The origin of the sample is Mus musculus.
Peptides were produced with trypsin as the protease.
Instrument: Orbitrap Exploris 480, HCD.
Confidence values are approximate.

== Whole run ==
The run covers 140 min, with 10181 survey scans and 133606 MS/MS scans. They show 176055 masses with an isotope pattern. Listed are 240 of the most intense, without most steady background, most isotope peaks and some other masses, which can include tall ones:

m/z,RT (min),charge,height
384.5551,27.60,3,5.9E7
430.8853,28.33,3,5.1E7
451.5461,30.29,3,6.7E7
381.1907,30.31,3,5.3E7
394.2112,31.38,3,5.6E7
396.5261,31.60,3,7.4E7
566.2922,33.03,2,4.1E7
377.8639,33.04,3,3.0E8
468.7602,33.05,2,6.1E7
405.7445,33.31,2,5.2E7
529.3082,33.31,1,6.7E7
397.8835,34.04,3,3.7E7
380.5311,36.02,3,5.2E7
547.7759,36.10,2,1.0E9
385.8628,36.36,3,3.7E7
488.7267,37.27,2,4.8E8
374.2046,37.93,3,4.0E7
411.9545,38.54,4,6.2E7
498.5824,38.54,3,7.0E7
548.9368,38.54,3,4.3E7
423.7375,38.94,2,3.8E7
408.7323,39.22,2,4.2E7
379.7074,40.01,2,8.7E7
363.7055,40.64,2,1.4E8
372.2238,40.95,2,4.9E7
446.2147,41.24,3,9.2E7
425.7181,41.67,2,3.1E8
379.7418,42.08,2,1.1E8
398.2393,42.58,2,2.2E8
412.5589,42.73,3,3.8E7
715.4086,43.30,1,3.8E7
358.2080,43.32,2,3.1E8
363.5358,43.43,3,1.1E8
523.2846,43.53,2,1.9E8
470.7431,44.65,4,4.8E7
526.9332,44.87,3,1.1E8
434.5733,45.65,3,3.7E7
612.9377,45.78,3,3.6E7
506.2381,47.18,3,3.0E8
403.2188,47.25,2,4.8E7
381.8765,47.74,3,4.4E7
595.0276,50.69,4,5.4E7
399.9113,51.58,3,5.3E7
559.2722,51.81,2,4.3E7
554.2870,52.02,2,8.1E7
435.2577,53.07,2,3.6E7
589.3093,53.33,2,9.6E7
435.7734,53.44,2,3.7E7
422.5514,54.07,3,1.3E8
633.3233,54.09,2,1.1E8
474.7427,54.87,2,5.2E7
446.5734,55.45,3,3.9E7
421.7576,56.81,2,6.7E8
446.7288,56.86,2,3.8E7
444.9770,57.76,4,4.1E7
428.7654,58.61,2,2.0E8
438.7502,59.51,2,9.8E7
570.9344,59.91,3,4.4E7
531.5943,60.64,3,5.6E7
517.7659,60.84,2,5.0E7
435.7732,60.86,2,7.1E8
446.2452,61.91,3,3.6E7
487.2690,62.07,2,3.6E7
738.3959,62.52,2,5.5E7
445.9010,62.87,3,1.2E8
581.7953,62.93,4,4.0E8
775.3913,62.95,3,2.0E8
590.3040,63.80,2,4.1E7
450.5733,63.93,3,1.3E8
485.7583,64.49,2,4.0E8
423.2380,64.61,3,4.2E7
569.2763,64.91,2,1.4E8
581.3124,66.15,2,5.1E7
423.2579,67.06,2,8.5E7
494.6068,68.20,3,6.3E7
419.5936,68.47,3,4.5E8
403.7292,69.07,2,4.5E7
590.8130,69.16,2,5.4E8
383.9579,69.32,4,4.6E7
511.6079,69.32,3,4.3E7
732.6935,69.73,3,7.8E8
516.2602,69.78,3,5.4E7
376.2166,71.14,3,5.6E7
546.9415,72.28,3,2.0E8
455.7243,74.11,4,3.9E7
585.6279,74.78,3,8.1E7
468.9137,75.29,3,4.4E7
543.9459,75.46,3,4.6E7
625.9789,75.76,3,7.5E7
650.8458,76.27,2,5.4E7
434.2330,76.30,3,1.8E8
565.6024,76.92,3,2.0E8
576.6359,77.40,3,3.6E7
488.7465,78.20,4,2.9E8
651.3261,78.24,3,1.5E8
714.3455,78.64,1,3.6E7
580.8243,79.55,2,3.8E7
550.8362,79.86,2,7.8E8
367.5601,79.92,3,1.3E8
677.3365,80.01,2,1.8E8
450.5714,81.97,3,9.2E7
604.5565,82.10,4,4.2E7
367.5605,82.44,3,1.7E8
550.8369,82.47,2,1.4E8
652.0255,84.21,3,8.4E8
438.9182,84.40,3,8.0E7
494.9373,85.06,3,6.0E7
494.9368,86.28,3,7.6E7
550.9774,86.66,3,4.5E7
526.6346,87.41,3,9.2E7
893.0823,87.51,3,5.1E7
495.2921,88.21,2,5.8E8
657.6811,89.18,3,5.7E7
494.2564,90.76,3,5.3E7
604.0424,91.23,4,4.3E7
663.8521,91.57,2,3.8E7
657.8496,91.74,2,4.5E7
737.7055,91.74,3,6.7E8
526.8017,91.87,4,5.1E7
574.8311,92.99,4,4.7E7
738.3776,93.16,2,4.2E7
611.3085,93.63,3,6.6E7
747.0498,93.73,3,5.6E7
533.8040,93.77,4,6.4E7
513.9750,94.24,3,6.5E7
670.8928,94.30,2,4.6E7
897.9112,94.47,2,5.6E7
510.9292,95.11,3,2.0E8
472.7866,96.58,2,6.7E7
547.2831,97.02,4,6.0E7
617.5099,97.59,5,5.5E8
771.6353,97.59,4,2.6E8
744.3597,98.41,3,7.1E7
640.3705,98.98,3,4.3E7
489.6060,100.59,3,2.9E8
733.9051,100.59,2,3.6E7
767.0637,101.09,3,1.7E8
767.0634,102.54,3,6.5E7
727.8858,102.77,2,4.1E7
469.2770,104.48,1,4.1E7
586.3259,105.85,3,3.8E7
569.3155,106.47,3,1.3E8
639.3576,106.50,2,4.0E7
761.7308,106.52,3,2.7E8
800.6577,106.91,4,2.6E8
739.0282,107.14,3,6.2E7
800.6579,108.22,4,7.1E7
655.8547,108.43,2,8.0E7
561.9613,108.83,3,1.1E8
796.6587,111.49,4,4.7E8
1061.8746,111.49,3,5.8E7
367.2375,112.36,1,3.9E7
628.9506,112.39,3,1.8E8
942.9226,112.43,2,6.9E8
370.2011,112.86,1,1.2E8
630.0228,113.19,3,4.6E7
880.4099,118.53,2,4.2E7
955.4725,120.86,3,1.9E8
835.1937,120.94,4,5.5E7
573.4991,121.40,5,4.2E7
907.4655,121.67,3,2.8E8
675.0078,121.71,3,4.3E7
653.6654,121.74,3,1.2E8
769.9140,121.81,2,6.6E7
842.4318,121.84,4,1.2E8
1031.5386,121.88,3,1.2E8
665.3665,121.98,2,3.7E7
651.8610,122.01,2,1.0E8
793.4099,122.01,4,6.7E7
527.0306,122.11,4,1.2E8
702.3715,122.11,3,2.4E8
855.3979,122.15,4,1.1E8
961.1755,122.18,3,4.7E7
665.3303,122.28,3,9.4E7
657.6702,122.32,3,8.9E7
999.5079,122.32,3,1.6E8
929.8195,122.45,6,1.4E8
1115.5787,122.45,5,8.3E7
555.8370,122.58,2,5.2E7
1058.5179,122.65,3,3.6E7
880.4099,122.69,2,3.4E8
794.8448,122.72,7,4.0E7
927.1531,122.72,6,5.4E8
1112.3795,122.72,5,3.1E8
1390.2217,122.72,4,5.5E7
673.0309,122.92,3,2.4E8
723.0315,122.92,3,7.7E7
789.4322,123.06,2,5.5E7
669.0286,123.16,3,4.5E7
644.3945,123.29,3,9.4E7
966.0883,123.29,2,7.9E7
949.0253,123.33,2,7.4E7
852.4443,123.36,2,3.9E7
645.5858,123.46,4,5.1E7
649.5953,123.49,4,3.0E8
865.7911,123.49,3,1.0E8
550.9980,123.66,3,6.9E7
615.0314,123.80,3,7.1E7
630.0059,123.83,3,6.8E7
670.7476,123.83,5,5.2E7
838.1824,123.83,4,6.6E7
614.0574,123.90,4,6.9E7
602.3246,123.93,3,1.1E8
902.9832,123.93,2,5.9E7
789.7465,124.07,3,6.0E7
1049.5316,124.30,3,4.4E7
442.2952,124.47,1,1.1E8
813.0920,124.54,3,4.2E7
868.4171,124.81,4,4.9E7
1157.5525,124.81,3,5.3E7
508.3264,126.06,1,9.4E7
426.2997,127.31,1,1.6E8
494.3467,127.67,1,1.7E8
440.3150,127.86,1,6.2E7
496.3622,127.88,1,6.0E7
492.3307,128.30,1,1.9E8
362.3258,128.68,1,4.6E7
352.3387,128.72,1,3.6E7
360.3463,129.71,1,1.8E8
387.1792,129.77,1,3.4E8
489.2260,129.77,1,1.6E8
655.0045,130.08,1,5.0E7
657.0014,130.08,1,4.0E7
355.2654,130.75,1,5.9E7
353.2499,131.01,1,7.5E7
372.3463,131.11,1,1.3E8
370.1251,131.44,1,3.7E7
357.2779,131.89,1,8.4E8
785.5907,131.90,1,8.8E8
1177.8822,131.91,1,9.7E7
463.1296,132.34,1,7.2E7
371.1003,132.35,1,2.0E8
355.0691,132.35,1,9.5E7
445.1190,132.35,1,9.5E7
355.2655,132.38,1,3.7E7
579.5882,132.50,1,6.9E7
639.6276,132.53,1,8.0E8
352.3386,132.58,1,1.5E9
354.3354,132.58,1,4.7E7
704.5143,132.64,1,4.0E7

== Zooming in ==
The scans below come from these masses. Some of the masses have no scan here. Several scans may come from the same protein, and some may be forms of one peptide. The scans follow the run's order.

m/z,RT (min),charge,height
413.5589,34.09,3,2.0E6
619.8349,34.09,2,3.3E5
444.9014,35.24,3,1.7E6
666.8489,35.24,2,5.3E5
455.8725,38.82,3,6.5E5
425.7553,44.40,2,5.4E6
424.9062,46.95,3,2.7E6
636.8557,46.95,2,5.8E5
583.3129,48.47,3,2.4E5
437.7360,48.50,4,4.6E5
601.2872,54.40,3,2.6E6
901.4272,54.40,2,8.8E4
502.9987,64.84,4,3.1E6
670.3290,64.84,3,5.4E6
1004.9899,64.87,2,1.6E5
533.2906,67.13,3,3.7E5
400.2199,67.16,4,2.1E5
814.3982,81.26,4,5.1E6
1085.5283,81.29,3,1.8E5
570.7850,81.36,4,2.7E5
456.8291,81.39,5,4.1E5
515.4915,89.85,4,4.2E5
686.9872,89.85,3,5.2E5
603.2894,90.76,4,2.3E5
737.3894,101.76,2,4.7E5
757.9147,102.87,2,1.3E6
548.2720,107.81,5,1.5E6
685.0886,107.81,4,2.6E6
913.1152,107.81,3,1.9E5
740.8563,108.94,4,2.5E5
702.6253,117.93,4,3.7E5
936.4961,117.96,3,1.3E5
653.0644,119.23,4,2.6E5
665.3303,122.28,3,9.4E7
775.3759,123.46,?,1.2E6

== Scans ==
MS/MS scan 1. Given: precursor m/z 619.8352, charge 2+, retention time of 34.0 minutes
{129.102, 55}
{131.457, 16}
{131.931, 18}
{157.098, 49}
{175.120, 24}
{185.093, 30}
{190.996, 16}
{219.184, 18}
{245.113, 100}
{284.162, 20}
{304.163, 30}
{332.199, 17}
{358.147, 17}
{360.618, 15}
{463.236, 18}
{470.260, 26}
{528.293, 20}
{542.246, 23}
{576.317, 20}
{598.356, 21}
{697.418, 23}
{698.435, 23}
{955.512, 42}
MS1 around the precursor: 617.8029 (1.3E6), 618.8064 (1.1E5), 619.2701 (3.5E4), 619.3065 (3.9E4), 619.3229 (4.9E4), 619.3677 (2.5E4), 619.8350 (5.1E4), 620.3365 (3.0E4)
Peptide call: SPVEEVKPKPE
Chance of being right: 99%
Ion assignments: a2 157.098; b2 185.093; y2 245.113; b3 284.162; y4 470.260; b5 542.246; y10++ 576.317; y5 598.356; y6 697.418; y8 955.512

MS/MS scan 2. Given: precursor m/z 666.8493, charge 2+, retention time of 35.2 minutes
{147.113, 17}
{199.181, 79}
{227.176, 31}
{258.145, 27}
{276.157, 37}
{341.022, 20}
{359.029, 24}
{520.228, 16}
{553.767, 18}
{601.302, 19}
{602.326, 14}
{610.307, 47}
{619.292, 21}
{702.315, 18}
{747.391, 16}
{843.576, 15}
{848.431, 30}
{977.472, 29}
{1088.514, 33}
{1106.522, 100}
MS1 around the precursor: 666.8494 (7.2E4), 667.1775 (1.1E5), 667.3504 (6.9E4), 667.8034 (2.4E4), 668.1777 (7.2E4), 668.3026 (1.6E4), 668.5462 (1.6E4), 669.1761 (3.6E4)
Peptide call: IIEETKVEDEK
Chance of being right: 99%
Ion assignments: y1 147.113; a2 199.181; b2 227.176; y2-H2O 258.145; y2 276.157; y4 520.228; y9++ 553.767; y10-H2O++ 601.302; y10++ 610.307; y5 619.292; y6 747.391; y7 848.431; y8 977.472; y9-H2O 1088.514; y9 1106.522

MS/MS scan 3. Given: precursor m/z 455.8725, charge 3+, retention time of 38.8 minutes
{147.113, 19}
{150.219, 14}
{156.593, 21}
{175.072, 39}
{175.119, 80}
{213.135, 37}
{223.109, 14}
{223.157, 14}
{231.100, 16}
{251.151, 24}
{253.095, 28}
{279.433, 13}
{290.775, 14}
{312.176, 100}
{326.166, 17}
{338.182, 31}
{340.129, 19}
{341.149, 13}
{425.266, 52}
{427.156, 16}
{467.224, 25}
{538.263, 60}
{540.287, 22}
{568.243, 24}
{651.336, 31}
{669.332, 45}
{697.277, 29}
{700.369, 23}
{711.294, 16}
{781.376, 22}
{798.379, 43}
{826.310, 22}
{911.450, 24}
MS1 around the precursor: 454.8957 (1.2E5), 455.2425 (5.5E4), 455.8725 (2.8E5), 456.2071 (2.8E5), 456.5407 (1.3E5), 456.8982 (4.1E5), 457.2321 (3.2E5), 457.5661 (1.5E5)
Peptide call: DSDHLEEDIHR
Chance of being right: 99%
Ion assignments: y2++ 156.593; a2 175.072; y1 175.119; y3++ 213.135; internal HL-CO 223.157; internal HL 251.151; internal DH 253.095; y2 312.176; y5-H2O++ 326.166; y3 425.266; y4 540.287; b5 568.243; y5 669.332; b6 697.277; y6 798.379; b7 826.310; y7 911.450

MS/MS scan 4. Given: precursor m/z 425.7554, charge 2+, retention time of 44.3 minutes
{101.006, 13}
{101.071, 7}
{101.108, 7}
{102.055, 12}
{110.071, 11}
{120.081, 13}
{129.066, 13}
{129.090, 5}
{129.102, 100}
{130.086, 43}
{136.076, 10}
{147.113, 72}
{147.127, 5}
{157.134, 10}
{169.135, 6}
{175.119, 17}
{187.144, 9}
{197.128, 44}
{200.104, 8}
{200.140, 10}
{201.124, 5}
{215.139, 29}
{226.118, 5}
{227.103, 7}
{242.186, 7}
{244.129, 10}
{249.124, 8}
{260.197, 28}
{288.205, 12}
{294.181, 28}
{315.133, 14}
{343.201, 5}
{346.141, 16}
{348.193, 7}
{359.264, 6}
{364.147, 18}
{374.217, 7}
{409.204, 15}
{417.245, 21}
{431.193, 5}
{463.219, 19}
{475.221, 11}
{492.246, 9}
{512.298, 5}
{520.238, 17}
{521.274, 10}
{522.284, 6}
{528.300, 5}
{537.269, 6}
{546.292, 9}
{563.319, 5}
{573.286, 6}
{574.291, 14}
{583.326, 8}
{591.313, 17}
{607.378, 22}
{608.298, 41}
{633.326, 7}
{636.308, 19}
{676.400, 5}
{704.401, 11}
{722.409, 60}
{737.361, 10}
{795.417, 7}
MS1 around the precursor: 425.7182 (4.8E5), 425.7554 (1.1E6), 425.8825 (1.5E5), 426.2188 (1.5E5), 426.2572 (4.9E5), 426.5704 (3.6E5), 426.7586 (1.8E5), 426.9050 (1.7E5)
Peptide call: KDTFVLK
Chance of being right: 95%
Ion assignments: a1 101.108; immonium F 120.081; y1-H2O 129.102; y1-NH3 130.086; y1 147.113; b2-H2O 226.118; b2-NH3 227.103; y2-H2O 242.186; b2 244.129; y2 260.197; internal DTF-H2O 346.141; internal TFV 348.193; y3 359.264; internal DTF 364.147; precursor-NH3++ 417.245; internal DTFV 463.219; b4-NH3 475.221; b4 492.246; a5 563.319; b5-NH3 574.291; b5 591.313; y5 607.378; a6 676.400; b6 704.401; y6 722.409

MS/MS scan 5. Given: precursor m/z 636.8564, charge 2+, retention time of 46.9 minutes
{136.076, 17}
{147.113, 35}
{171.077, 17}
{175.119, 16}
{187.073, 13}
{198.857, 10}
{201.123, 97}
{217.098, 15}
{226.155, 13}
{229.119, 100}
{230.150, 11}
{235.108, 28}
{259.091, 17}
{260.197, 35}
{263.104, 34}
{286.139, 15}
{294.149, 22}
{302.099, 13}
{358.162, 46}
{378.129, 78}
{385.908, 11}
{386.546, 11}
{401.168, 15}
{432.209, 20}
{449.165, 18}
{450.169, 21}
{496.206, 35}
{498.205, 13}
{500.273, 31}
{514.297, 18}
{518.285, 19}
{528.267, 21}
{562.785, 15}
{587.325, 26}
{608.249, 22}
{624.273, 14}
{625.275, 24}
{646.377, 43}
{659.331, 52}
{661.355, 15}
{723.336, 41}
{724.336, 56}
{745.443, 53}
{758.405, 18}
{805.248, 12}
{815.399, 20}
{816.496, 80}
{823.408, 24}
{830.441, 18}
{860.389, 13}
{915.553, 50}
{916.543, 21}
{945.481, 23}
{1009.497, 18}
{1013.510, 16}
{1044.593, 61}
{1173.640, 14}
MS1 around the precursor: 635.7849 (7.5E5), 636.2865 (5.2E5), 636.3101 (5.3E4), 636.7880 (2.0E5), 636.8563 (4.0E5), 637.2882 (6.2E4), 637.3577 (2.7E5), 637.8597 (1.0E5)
Peptide call: VEEVAVKEEIK
Chance of being right: 99%
Ion assignments: y1 147.113; a2 201.123; b2 229.119; internal EE 259.091; y2 260.197; b3 358.162; y4-H2O 500.273; y4 518.285; b5 528.267; y10++ 587.325; y5 646.377; y6 745.443; y8 915.553; b9 1013.510; y9 1044.593; y10 1173.640
Further peaks fit a co-eluting peptide: FDDAVVQSDM[+15.9949]K/2 at m/z 635.78, with b2 263.104; y2 294.149; b3 378.129; b4 449.165; y4 496.206; y6 723.336

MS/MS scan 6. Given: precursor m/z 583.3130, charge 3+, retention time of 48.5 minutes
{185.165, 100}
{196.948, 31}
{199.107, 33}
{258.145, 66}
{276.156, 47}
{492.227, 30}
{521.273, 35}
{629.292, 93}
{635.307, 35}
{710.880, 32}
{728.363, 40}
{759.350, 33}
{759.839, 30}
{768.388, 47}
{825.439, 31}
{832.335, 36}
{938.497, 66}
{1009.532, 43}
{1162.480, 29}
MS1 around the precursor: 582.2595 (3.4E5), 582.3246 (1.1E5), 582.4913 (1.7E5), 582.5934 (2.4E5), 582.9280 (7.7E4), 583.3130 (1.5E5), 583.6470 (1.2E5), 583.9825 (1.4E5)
Peptide call: VLDGPEKAPIVHTDEK
Chance of being right: 99%
Ion assignments: a2 185.165; y2-H2O 258.145; y2 276.156; y4 492.227; y5 629.292; y13++ 710.880; y6 728.363; y14++ 768.388; y8 938.497; y9 1009.532

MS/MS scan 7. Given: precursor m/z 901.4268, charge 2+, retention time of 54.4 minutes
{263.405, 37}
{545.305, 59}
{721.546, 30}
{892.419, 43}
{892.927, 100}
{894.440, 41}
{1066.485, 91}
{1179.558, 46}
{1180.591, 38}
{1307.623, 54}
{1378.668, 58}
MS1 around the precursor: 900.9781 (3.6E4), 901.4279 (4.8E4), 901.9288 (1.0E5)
Peptide call: QASHAQLGDAYDQEIR
Chance of being right: 90%
Ion assignments: y4 545.305; precursor-H2O++ 892.419; precursor-NH3++ 892.927; y7 894.440; y9 1066.485; y10 1179.558; y11 1307.623; y12 1378.668

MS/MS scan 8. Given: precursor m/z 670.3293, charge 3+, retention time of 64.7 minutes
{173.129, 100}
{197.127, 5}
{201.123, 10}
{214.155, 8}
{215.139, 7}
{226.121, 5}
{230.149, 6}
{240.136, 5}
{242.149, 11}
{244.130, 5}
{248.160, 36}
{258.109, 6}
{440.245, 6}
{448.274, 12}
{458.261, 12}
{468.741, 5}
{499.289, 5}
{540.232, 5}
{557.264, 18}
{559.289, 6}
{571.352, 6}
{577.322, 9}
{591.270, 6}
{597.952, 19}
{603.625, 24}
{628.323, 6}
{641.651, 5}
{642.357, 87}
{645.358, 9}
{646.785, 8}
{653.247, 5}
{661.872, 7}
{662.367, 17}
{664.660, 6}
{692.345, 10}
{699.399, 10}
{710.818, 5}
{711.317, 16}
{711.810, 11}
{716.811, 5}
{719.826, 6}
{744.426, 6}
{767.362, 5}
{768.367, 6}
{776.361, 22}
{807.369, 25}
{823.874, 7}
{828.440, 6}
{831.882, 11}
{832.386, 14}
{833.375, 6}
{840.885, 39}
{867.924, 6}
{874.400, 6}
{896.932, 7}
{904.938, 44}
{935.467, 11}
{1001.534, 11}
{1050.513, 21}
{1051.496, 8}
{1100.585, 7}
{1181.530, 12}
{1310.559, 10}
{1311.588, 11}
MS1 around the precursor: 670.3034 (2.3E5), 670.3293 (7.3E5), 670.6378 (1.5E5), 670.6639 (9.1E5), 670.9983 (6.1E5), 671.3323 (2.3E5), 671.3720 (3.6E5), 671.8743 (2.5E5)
Peptide call: SLKELQEMDKDDESLTK
Chance of being right: 99%
Ion assignments: a2 173.129; internal LT-H2O 197.127; b2 201.123; internal LQ-CO 214.155; internal LT 215.139; y2-H2O 230.149; internal LQ 242.149; internal DK 244.130; y2 248.160; internal QE 258.109; b4-H2O 440.245; y4 448.274; b4 458.261; internal KELQ 499.289; b5 571.352; y5 577.322; y10++ 591.270; y15+++ 603.625; y11-H2O++ 646.785; precursor-NH3+++ 664.660; y6 692.345; b6 699.399; y12-H2O++ 710.818; y12-NH3++ 711.317; y12++ 719.826; y13-H2O++ 767.362; y13++ 776.361; y7 807.369; b7 828.440; y14-H2O++ 831.882; y14-NH3++ 832.386; y14++ 840.885; y15++ 904.938; y8 935.467; y9 1050.513; y10 1181.530; y11 1310.559

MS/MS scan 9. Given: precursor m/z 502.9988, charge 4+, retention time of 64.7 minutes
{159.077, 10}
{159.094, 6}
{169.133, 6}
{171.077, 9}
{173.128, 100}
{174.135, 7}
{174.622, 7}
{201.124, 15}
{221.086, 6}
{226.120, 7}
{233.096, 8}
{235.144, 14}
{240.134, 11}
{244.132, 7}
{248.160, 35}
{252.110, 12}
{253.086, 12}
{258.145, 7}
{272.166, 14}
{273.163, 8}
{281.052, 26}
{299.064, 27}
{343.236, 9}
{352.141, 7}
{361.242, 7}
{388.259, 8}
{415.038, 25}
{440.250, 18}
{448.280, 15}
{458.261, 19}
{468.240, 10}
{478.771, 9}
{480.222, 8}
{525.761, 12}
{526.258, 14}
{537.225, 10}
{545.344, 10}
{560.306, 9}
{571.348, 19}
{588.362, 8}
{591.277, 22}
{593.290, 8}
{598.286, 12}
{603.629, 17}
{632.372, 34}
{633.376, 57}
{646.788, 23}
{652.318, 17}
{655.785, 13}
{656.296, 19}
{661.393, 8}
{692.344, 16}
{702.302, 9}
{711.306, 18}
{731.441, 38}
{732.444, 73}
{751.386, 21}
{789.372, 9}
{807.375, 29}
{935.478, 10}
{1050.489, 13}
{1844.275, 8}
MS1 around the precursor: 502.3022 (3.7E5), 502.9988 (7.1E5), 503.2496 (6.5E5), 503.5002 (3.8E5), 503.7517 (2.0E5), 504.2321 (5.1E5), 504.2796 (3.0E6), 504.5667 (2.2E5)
The same neutral mass as scan 8, at another charge and at about the same time. The peaks in common include that scan's y2, y4, y6, y7, y8, y9, y10++ and y15+++.
Peptide call: SLKELQEMDKDDESLTK
Chance of being right: 99%
Ion assignments: a2 173.128; b2 201.124; internal KE-H2O 240.134; internal DK 244.132; y2 248.160; internal KE 258.145; y3-H2O 343.236; y3 361.242; b4-H2O 440.250; y4 448.280; b4 458.261; y8++ 468.240; y12+++ 480.222; y9++ 525.761; b5 571.348; y10++ 591.277; b10-NH3++ 593.290; y15+++ 603.629; y11-H2O++ 646.788; y11++ 655.785; y6 692.344; y12-NH3++ 711.306; y7-H2O 789.372; y7 807.375; y8 935.478; y9 1050.489

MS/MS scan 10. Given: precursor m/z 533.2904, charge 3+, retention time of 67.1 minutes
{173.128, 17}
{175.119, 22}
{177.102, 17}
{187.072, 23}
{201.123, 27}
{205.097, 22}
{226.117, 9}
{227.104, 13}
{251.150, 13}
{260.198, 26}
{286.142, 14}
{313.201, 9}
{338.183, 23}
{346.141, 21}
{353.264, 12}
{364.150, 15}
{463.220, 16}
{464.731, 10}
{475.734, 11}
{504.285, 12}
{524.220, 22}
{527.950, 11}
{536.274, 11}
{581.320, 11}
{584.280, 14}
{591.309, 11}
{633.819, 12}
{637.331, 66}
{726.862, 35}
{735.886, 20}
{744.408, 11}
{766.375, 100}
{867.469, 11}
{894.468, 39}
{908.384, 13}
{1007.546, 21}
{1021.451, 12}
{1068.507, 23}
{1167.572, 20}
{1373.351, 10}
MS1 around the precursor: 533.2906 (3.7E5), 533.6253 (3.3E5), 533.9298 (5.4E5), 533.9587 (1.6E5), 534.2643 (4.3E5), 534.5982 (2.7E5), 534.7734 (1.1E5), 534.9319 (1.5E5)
Against scan 4, the neutral mass is about 747.35 Da heavier. Recurring here: that scan's b5. Moved by the same mass: scan 4's y1 to 894.468 (y7 here), y2 to 1007.546 (y8 here).
Peptide call: KDTFVLKEGIEYR
Chance of being right: 99%
Ion assignments: y1 175.119; internal EG 187.072; b2-H2O 226.117; b2-NH3 227.104; y2 338.183; internal DTF-H2O 346.141; internal DTF 364.150; internal DTFV 463.220; y8++ 504.285; b5 591.309; y5 637.331; y6 766.375; y7 894.468; y8 1007.546

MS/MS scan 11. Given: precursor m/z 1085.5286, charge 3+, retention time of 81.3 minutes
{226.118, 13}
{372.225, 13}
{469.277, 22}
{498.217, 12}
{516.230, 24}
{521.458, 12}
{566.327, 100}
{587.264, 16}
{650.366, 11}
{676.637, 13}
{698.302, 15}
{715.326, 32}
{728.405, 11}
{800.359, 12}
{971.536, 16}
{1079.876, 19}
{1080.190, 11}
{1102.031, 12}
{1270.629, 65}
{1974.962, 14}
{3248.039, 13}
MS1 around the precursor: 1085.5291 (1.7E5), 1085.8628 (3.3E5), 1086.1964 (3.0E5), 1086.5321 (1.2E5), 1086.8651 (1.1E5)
Peptide call: [+42.0106]-TEKDAQPQLEEADDDLDSKLNYKPPPQK
Chance of being right: 90%
Ion assignments: internal QP 226.118; y3 372.225; y4 469.277; b4-H2O 498.217; b4 516.230; y5 566.327; b5 587.264; b6-NH3 698.302; b6 715.326; y8 971.536; y22++ 1270.629

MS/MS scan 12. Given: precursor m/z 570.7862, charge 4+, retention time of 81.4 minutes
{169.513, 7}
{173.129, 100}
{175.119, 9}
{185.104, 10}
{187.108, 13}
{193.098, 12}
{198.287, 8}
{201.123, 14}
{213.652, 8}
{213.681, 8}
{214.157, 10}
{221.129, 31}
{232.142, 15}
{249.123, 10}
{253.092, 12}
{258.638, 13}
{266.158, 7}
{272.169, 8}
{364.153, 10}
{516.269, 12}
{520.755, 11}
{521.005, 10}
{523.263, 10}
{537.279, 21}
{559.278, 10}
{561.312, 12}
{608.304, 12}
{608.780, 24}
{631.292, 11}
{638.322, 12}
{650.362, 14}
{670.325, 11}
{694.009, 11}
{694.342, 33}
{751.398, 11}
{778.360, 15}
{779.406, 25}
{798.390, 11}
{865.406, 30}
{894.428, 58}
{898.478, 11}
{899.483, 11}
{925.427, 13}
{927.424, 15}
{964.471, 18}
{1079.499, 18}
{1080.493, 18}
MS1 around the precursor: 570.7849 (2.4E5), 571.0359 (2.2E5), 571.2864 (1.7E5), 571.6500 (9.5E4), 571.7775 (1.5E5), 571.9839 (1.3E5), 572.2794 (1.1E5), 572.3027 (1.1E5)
Peptide call: SIAADHKDLIHDVSFDFHGR
Chance of being right: 99%
Ion assignments: a2 173.129; y1 175.119; y3++ 185.104; internal VS 187.108; b2 201.123; y2 232.142; internal DH 253.092; y4++ 258.638; y4 516.269; y18++++ 520.755; y18++++ isotope 521.005; y15+++ 608.304; y10++ 608.780; y5 631.292; y17+++ 670.325; y18+++ 694.009; y6 778.360; y7 865.406; y8 964.471; y9 1079.499; y9 isotope 1080.493

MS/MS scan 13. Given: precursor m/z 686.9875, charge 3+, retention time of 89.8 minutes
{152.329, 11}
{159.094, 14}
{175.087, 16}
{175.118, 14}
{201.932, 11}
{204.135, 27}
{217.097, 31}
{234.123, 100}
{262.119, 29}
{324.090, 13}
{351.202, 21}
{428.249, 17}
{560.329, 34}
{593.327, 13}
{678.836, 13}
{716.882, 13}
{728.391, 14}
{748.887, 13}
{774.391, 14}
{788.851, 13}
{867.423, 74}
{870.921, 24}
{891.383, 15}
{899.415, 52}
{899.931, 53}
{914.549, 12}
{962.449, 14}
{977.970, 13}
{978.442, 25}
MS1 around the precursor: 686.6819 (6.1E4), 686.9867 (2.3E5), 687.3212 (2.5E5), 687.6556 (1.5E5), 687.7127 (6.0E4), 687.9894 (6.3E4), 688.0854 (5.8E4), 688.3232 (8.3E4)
Peptide call: NFGEDM[+15.9949]DDERLKELFGK
Chance of being right: 90%
Ion assignments: y2 204.135; a2 234.123; b2 262.119; y3 351.202; y9++ 560.329; y5 593.327; y12++ 748.887; y15-CH4SO++ 867.423; y14++ 870.921; y15++ 899.415

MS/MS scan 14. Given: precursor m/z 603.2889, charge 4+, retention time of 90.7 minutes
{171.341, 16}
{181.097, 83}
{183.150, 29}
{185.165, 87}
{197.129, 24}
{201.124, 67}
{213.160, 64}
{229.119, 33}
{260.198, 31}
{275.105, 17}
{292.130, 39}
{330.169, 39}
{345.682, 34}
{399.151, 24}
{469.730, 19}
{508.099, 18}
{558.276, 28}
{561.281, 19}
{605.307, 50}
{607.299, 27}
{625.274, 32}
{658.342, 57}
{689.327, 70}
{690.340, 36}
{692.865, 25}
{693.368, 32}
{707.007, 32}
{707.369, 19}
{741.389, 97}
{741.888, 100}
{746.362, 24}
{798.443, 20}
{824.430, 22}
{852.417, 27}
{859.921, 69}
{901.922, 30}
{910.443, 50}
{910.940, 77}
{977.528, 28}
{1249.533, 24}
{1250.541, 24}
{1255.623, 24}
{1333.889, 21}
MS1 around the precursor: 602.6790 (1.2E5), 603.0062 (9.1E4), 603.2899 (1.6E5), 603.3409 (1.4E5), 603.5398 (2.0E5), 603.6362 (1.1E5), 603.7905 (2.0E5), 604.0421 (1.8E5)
Peptide call: YQADITDLLKEGEEDGRDQSK
Chance of being right: 90%
Ion assignments: b2-NH3 275.105; b2 292.130; internal DIT 330.169; y6++ 345.682; y16+++ 607.299; y11++ 625.274; y12++ 689.327; y19+++ 707.007; y15++ 859.921; y16-NH3++ 901.922; y16++ 910.443; y16++ isotope 910.940; y11 1249.533; y11 isotope 1250.541

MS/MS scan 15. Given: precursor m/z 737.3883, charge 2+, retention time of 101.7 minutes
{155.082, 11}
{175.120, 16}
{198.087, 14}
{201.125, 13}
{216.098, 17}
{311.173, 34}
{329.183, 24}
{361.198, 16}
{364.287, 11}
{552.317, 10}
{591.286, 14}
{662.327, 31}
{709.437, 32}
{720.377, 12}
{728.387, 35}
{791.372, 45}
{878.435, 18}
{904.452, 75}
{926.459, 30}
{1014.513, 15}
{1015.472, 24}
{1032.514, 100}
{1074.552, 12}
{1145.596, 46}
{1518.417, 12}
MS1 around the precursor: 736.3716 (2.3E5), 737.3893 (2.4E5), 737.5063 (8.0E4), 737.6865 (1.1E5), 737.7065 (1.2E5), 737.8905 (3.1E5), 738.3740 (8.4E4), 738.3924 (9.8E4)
Peptide call: QSLIQLEATEWR
Chance of being right: 99%
Ion assignments: y1 175.120; b2-H2O 198.087; internal SL 201.125; b2 216.098; b3-H2O 311.173; b3 329.183; y2 361.198; b5-H2O 552.317; y4 591.286; y5 662.327; precursor-H2O++ 728.387; y6 791.372; y7 904.452; y8-H2O 1014.513; y8 1032.514; y9 1145.596

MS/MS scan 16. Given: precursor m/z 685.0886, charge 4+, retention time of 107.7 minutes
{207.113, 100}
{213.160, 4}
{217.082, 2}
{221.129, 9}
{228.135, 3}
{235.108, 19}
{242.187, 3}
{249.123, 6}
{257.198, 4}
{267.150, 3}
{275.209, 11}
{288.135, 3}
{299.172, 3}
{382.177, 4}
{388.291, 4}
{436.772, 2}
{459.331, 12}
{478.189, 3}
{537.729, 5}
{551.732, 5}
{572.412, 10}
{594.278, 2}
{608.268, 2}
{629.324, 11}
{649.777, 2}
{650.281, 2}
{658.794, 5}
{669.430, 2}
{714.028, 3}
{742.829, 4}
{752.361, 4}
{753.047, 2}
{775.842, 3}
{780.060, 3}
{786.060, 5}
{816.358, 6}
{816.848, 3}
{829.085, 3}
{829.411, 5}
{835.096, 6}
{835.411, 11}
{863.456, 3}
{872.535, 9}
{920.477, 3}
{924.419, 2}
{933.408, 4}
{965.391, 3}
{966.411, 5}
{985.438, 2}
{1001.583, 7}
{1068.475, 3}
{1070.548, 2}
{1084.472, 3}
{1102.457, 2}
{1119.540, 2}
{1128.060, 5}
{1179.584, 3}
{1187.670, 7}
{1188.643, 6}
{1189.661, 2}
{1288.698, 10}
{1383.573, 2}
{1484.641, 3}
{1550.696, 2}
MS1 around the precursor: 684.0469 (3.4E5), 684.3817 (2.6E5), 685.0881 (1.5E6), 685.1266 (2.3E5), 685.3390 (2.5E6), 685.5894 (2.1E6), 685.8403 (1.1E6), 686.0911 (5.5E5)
Peptide call: SFFTDDDKQDHLTWEWNLAIKK
Chance of being right: 99%
Ion assignments: a2 207.113; internal TD 217.082; internal FT-CO 221.129; internal NL 228.135; b2 235.108; internal IK 242.187; internal FT 249.123; y2-H2O 257.198; y2 275.209; internal TW 288.135; internal NLA 299.172; b3 382.177; y3 388.291; y7++ 436.772; y4 459.331; y5 572.412; y6-NH3 669.430; y17+++ 714.028; y18+++ 752.361; b13++ 775.842; y19+++ 786.060; y20+++ 835.096; y7 872.535; b15++ 933.408; y8 1001.583; y17++ 1070.548; b9 1084.472; y18-NH3++ 1119.540; y18++ 1128.060; y9 1187.670; y10 1288.698; b13 1550.696

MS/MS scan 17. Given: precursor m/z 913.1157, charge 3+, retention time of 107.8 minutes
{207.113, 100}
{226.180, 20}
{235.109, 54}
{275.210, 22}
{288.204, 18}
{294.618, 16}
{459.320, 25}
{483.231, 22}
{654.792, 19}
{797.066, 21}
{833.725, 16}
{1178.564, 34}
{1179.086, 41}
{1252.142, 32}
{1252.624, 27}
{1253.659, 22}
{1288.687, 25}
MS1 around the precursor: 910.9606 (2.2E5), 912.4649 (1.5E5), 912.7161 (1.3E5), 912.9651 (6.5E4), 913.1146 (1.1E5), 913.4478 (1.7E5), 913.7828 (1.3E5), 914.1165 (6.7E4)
The same neutral mass as scan 16, in a different charge state and at about the same time. The peaks in common include scan 16's b2, y2, y4 and y10.
Peptide call: SFFTDDDKQDHLTWEWNLAIKK
Chance of being right: 90%
Ion assignments: a2 207.113; b2 235.109; y2 275.210; y4 459.320; b4 483.231; y19++ 1178.564; y10 1288.687

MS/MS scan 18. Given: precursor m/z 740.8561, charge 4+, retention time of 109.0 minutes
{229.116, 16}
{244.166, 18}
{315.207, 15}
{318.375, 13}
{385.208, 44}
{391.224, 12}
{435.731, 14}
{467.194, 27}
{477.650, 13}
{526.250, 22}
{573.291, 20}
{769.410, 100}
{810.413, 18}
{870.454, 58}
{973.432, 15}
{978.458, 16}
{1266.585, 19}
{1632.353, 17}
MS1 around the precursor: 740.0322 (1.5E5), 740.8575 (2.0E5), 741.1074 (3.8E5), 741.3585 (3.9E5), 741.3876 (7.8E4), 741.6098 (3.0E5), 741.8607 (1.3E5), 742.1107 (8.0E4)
Peptide call: ATFM[+15.9949]VGSYGPRPEEYEFLTPVEEAPK
Chance of being right: 60%
Ion assignments: internal VE 229.116; y2 244.166; y3 315.207; y7++ 385.208; y8++ 435.731; b4 467.194; internal PVEEA 526.250; y5 573.291; y7 769.410; y8 870.454

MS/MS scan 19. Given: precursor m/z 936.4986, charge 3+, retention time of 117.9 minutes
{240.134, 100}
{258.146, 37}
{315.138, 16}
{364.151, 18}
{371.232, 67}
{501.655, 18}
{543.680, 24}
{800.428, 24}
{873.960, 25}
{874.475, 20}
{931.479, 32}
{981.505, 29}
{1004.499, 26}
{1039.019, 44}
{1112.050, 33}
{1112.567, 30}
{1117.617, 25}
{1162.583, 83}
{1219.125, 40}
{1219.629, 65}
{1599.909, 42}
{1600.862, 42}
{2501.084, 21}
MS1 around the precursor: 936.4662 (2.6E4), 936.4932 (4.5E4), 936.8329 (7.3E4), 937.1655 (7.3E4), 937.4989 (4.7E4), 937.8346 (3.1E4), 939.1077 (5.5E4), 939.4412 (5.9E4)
Peptide call: GSLIITFDVDFPKEQLTEEAKEGIK
Chance of being right: 90%
Ion assignments: b3-H2O 240.134; b3 258.146; internal TFD 364.151; b4 371.232; y14++ 800.428; y15++ 873.960; y16++ 931.479; y19++ 1112.050; y10 1117.617; y20++ 1162.583; y21++ 1219.125; y21++ isotope 1219.629

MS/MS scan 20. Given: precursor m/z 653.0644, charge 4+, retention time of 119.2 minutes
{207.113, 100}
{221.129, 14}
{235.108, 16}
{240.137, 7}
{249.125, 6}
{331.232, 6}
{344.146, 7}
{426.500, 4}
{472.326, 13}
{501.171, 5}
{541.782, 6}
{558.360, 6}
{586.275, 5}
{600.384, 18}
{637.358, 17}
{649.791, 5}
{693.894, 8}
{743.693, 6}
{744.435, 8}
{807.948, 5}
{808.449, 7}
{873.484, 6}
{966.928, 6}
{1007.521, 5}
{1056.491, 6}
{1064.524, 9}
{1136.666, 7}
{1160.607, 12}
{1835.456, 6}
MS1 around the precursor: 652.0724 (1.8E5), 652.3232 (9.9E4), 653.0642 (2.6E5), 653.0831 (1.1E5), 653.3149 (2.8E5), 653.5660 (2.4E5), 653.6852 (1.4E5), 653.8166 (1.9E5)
Compared with scan 17, the neutral mass is about 128.10 Da lighter. Recurring here: that scan's b2. Shifted by that mass: scan 17's y4 to 331.232 (y3 here), y10 to 1160.607 (y9 here).
Peptide call: SFFTDDDKQDHLTWEWNLAIK
Chance of being right: 90%
Ion assignments: a2 207.113; internal FT-CO 221.129; b2 235.108; internal FT 249.125; y3 331.232; y5 558.360; y10++ 637.358; y6 744.435; y7 873.484; y9 1160.607

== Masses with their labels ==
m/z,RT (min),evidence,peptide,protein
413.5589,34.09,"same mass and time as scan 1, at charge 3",SPVEEVKPKPE,Nefm
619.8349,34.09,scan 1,SPVEEVKPKPE,Nefm
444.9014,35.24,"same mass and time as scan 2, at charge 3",IIEETKVEDEK,Nefm
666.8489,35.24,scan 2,IIEETKVEDEK,Nefm
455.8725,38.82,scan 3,DSDHLEEDIHR,Nefm
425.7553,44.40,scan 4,KDTFVLK,Arhgdib
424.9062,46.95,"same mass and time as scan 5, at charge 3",VEEVAVKEEIK,Nefm
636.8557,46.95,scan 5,VEEVAVKEEIK,Nefm
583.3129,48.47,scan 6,VLDGPEKAPIVHTDEK,Nup210
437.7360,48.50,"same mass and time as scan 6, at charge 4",VLDGPEKAPIVHTDEK,Nup210
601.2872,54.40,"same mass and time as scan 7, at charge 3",QASHAQLGDAYDQEIR,Nefm
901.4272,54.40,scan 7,QASHAQLGDAYDQEIR,Nefm
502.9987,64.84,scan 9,SLKELQEMDKDDESLTK,Arhgdib
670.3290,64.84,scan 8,SLKELQEMDKDDESLTK,Arhgdib
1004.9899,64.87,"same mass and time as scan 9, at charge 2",SLKELQEMDKDDESLTK,Arhgdib
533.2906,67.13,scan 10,KDTFVLKEGIEYR,Arhgdib
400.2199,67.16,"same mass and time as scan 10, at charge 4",KDTFVLKEGIEYR,Arhgdib
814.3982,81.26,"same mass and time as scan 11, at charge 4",[+42.0106]-TEKDAQPQLEEADDDLDSKLNYKPPPQK,Arhgdib
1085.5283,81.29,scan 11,[+42.0106]-TEKDAQPQLEEADDDLDSKLNYKPPPQK,Arhgdib
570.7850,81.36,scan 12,SIAADHKDLIHDVSFDFHGR,Seh1l
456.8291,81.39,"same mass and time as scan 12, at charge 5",SIAADHKDLIHDVSFDFHGR,Seh1l
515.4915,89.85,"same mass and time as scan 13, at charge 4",NFGEDM[+15.9949]DDERLKELFGK,Pabpc1
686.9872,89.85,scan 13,NFGEDM[+15.9949]DDERLKELFGK,Pabpc1
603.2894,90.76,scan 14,YQADITDLLKEGEEDGRDQSK,Mta1
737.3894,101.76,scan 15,QSLIQLEATEWR,Ppp1r18
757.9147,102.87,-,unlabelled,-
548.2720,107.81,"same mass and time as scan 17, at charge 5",SFFTDDDKQDHLTWEWNLAIKK,Arhgdib
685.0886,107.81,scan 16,SFFTDDDKQDHLTWEWNLAIKK,Arhgdib
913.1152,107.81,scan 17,SFFTDDDKQDHLTWEWNLAIKK,Arhgdib
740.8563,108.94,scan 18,ATFM[+15.9949]VGSYGPRPEEYEFLTPVEEAPK (uncertain),"Arhgdib, if the peptide is right"
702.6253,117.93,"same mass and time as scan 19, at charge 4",GSLIITFDVDFPKEQLTEEAKEGIK,Dnajb11
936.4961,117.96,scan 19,GSLIITFDVDFPKEQLTEEAKEGIK,Dnajb11
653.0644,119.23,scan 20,SFFTDDDKQDHLTWEWNLAIK,Arhgdib
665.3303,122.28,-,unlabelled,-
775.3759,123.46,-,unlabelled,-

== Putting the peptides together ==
- Scans 1, 2, 3, 5 and 7: 5 peptides of Neurofilament medium polypeptide (Nefm, P08553). These scans cover residues 138-153, 172-182, 455-465, 586-596 and 610-620 of its 848 residues.
- Scans 4, 8, 9, 10, 11, 16, 17 and 20: 6 peptides of Rho GDP-dissociation inhibitor 2 (Arhgdib, Q61599). These scans cover residues 2-46, 95-107 and 175-196 of its 200 residues. Scan 18 may belong here too.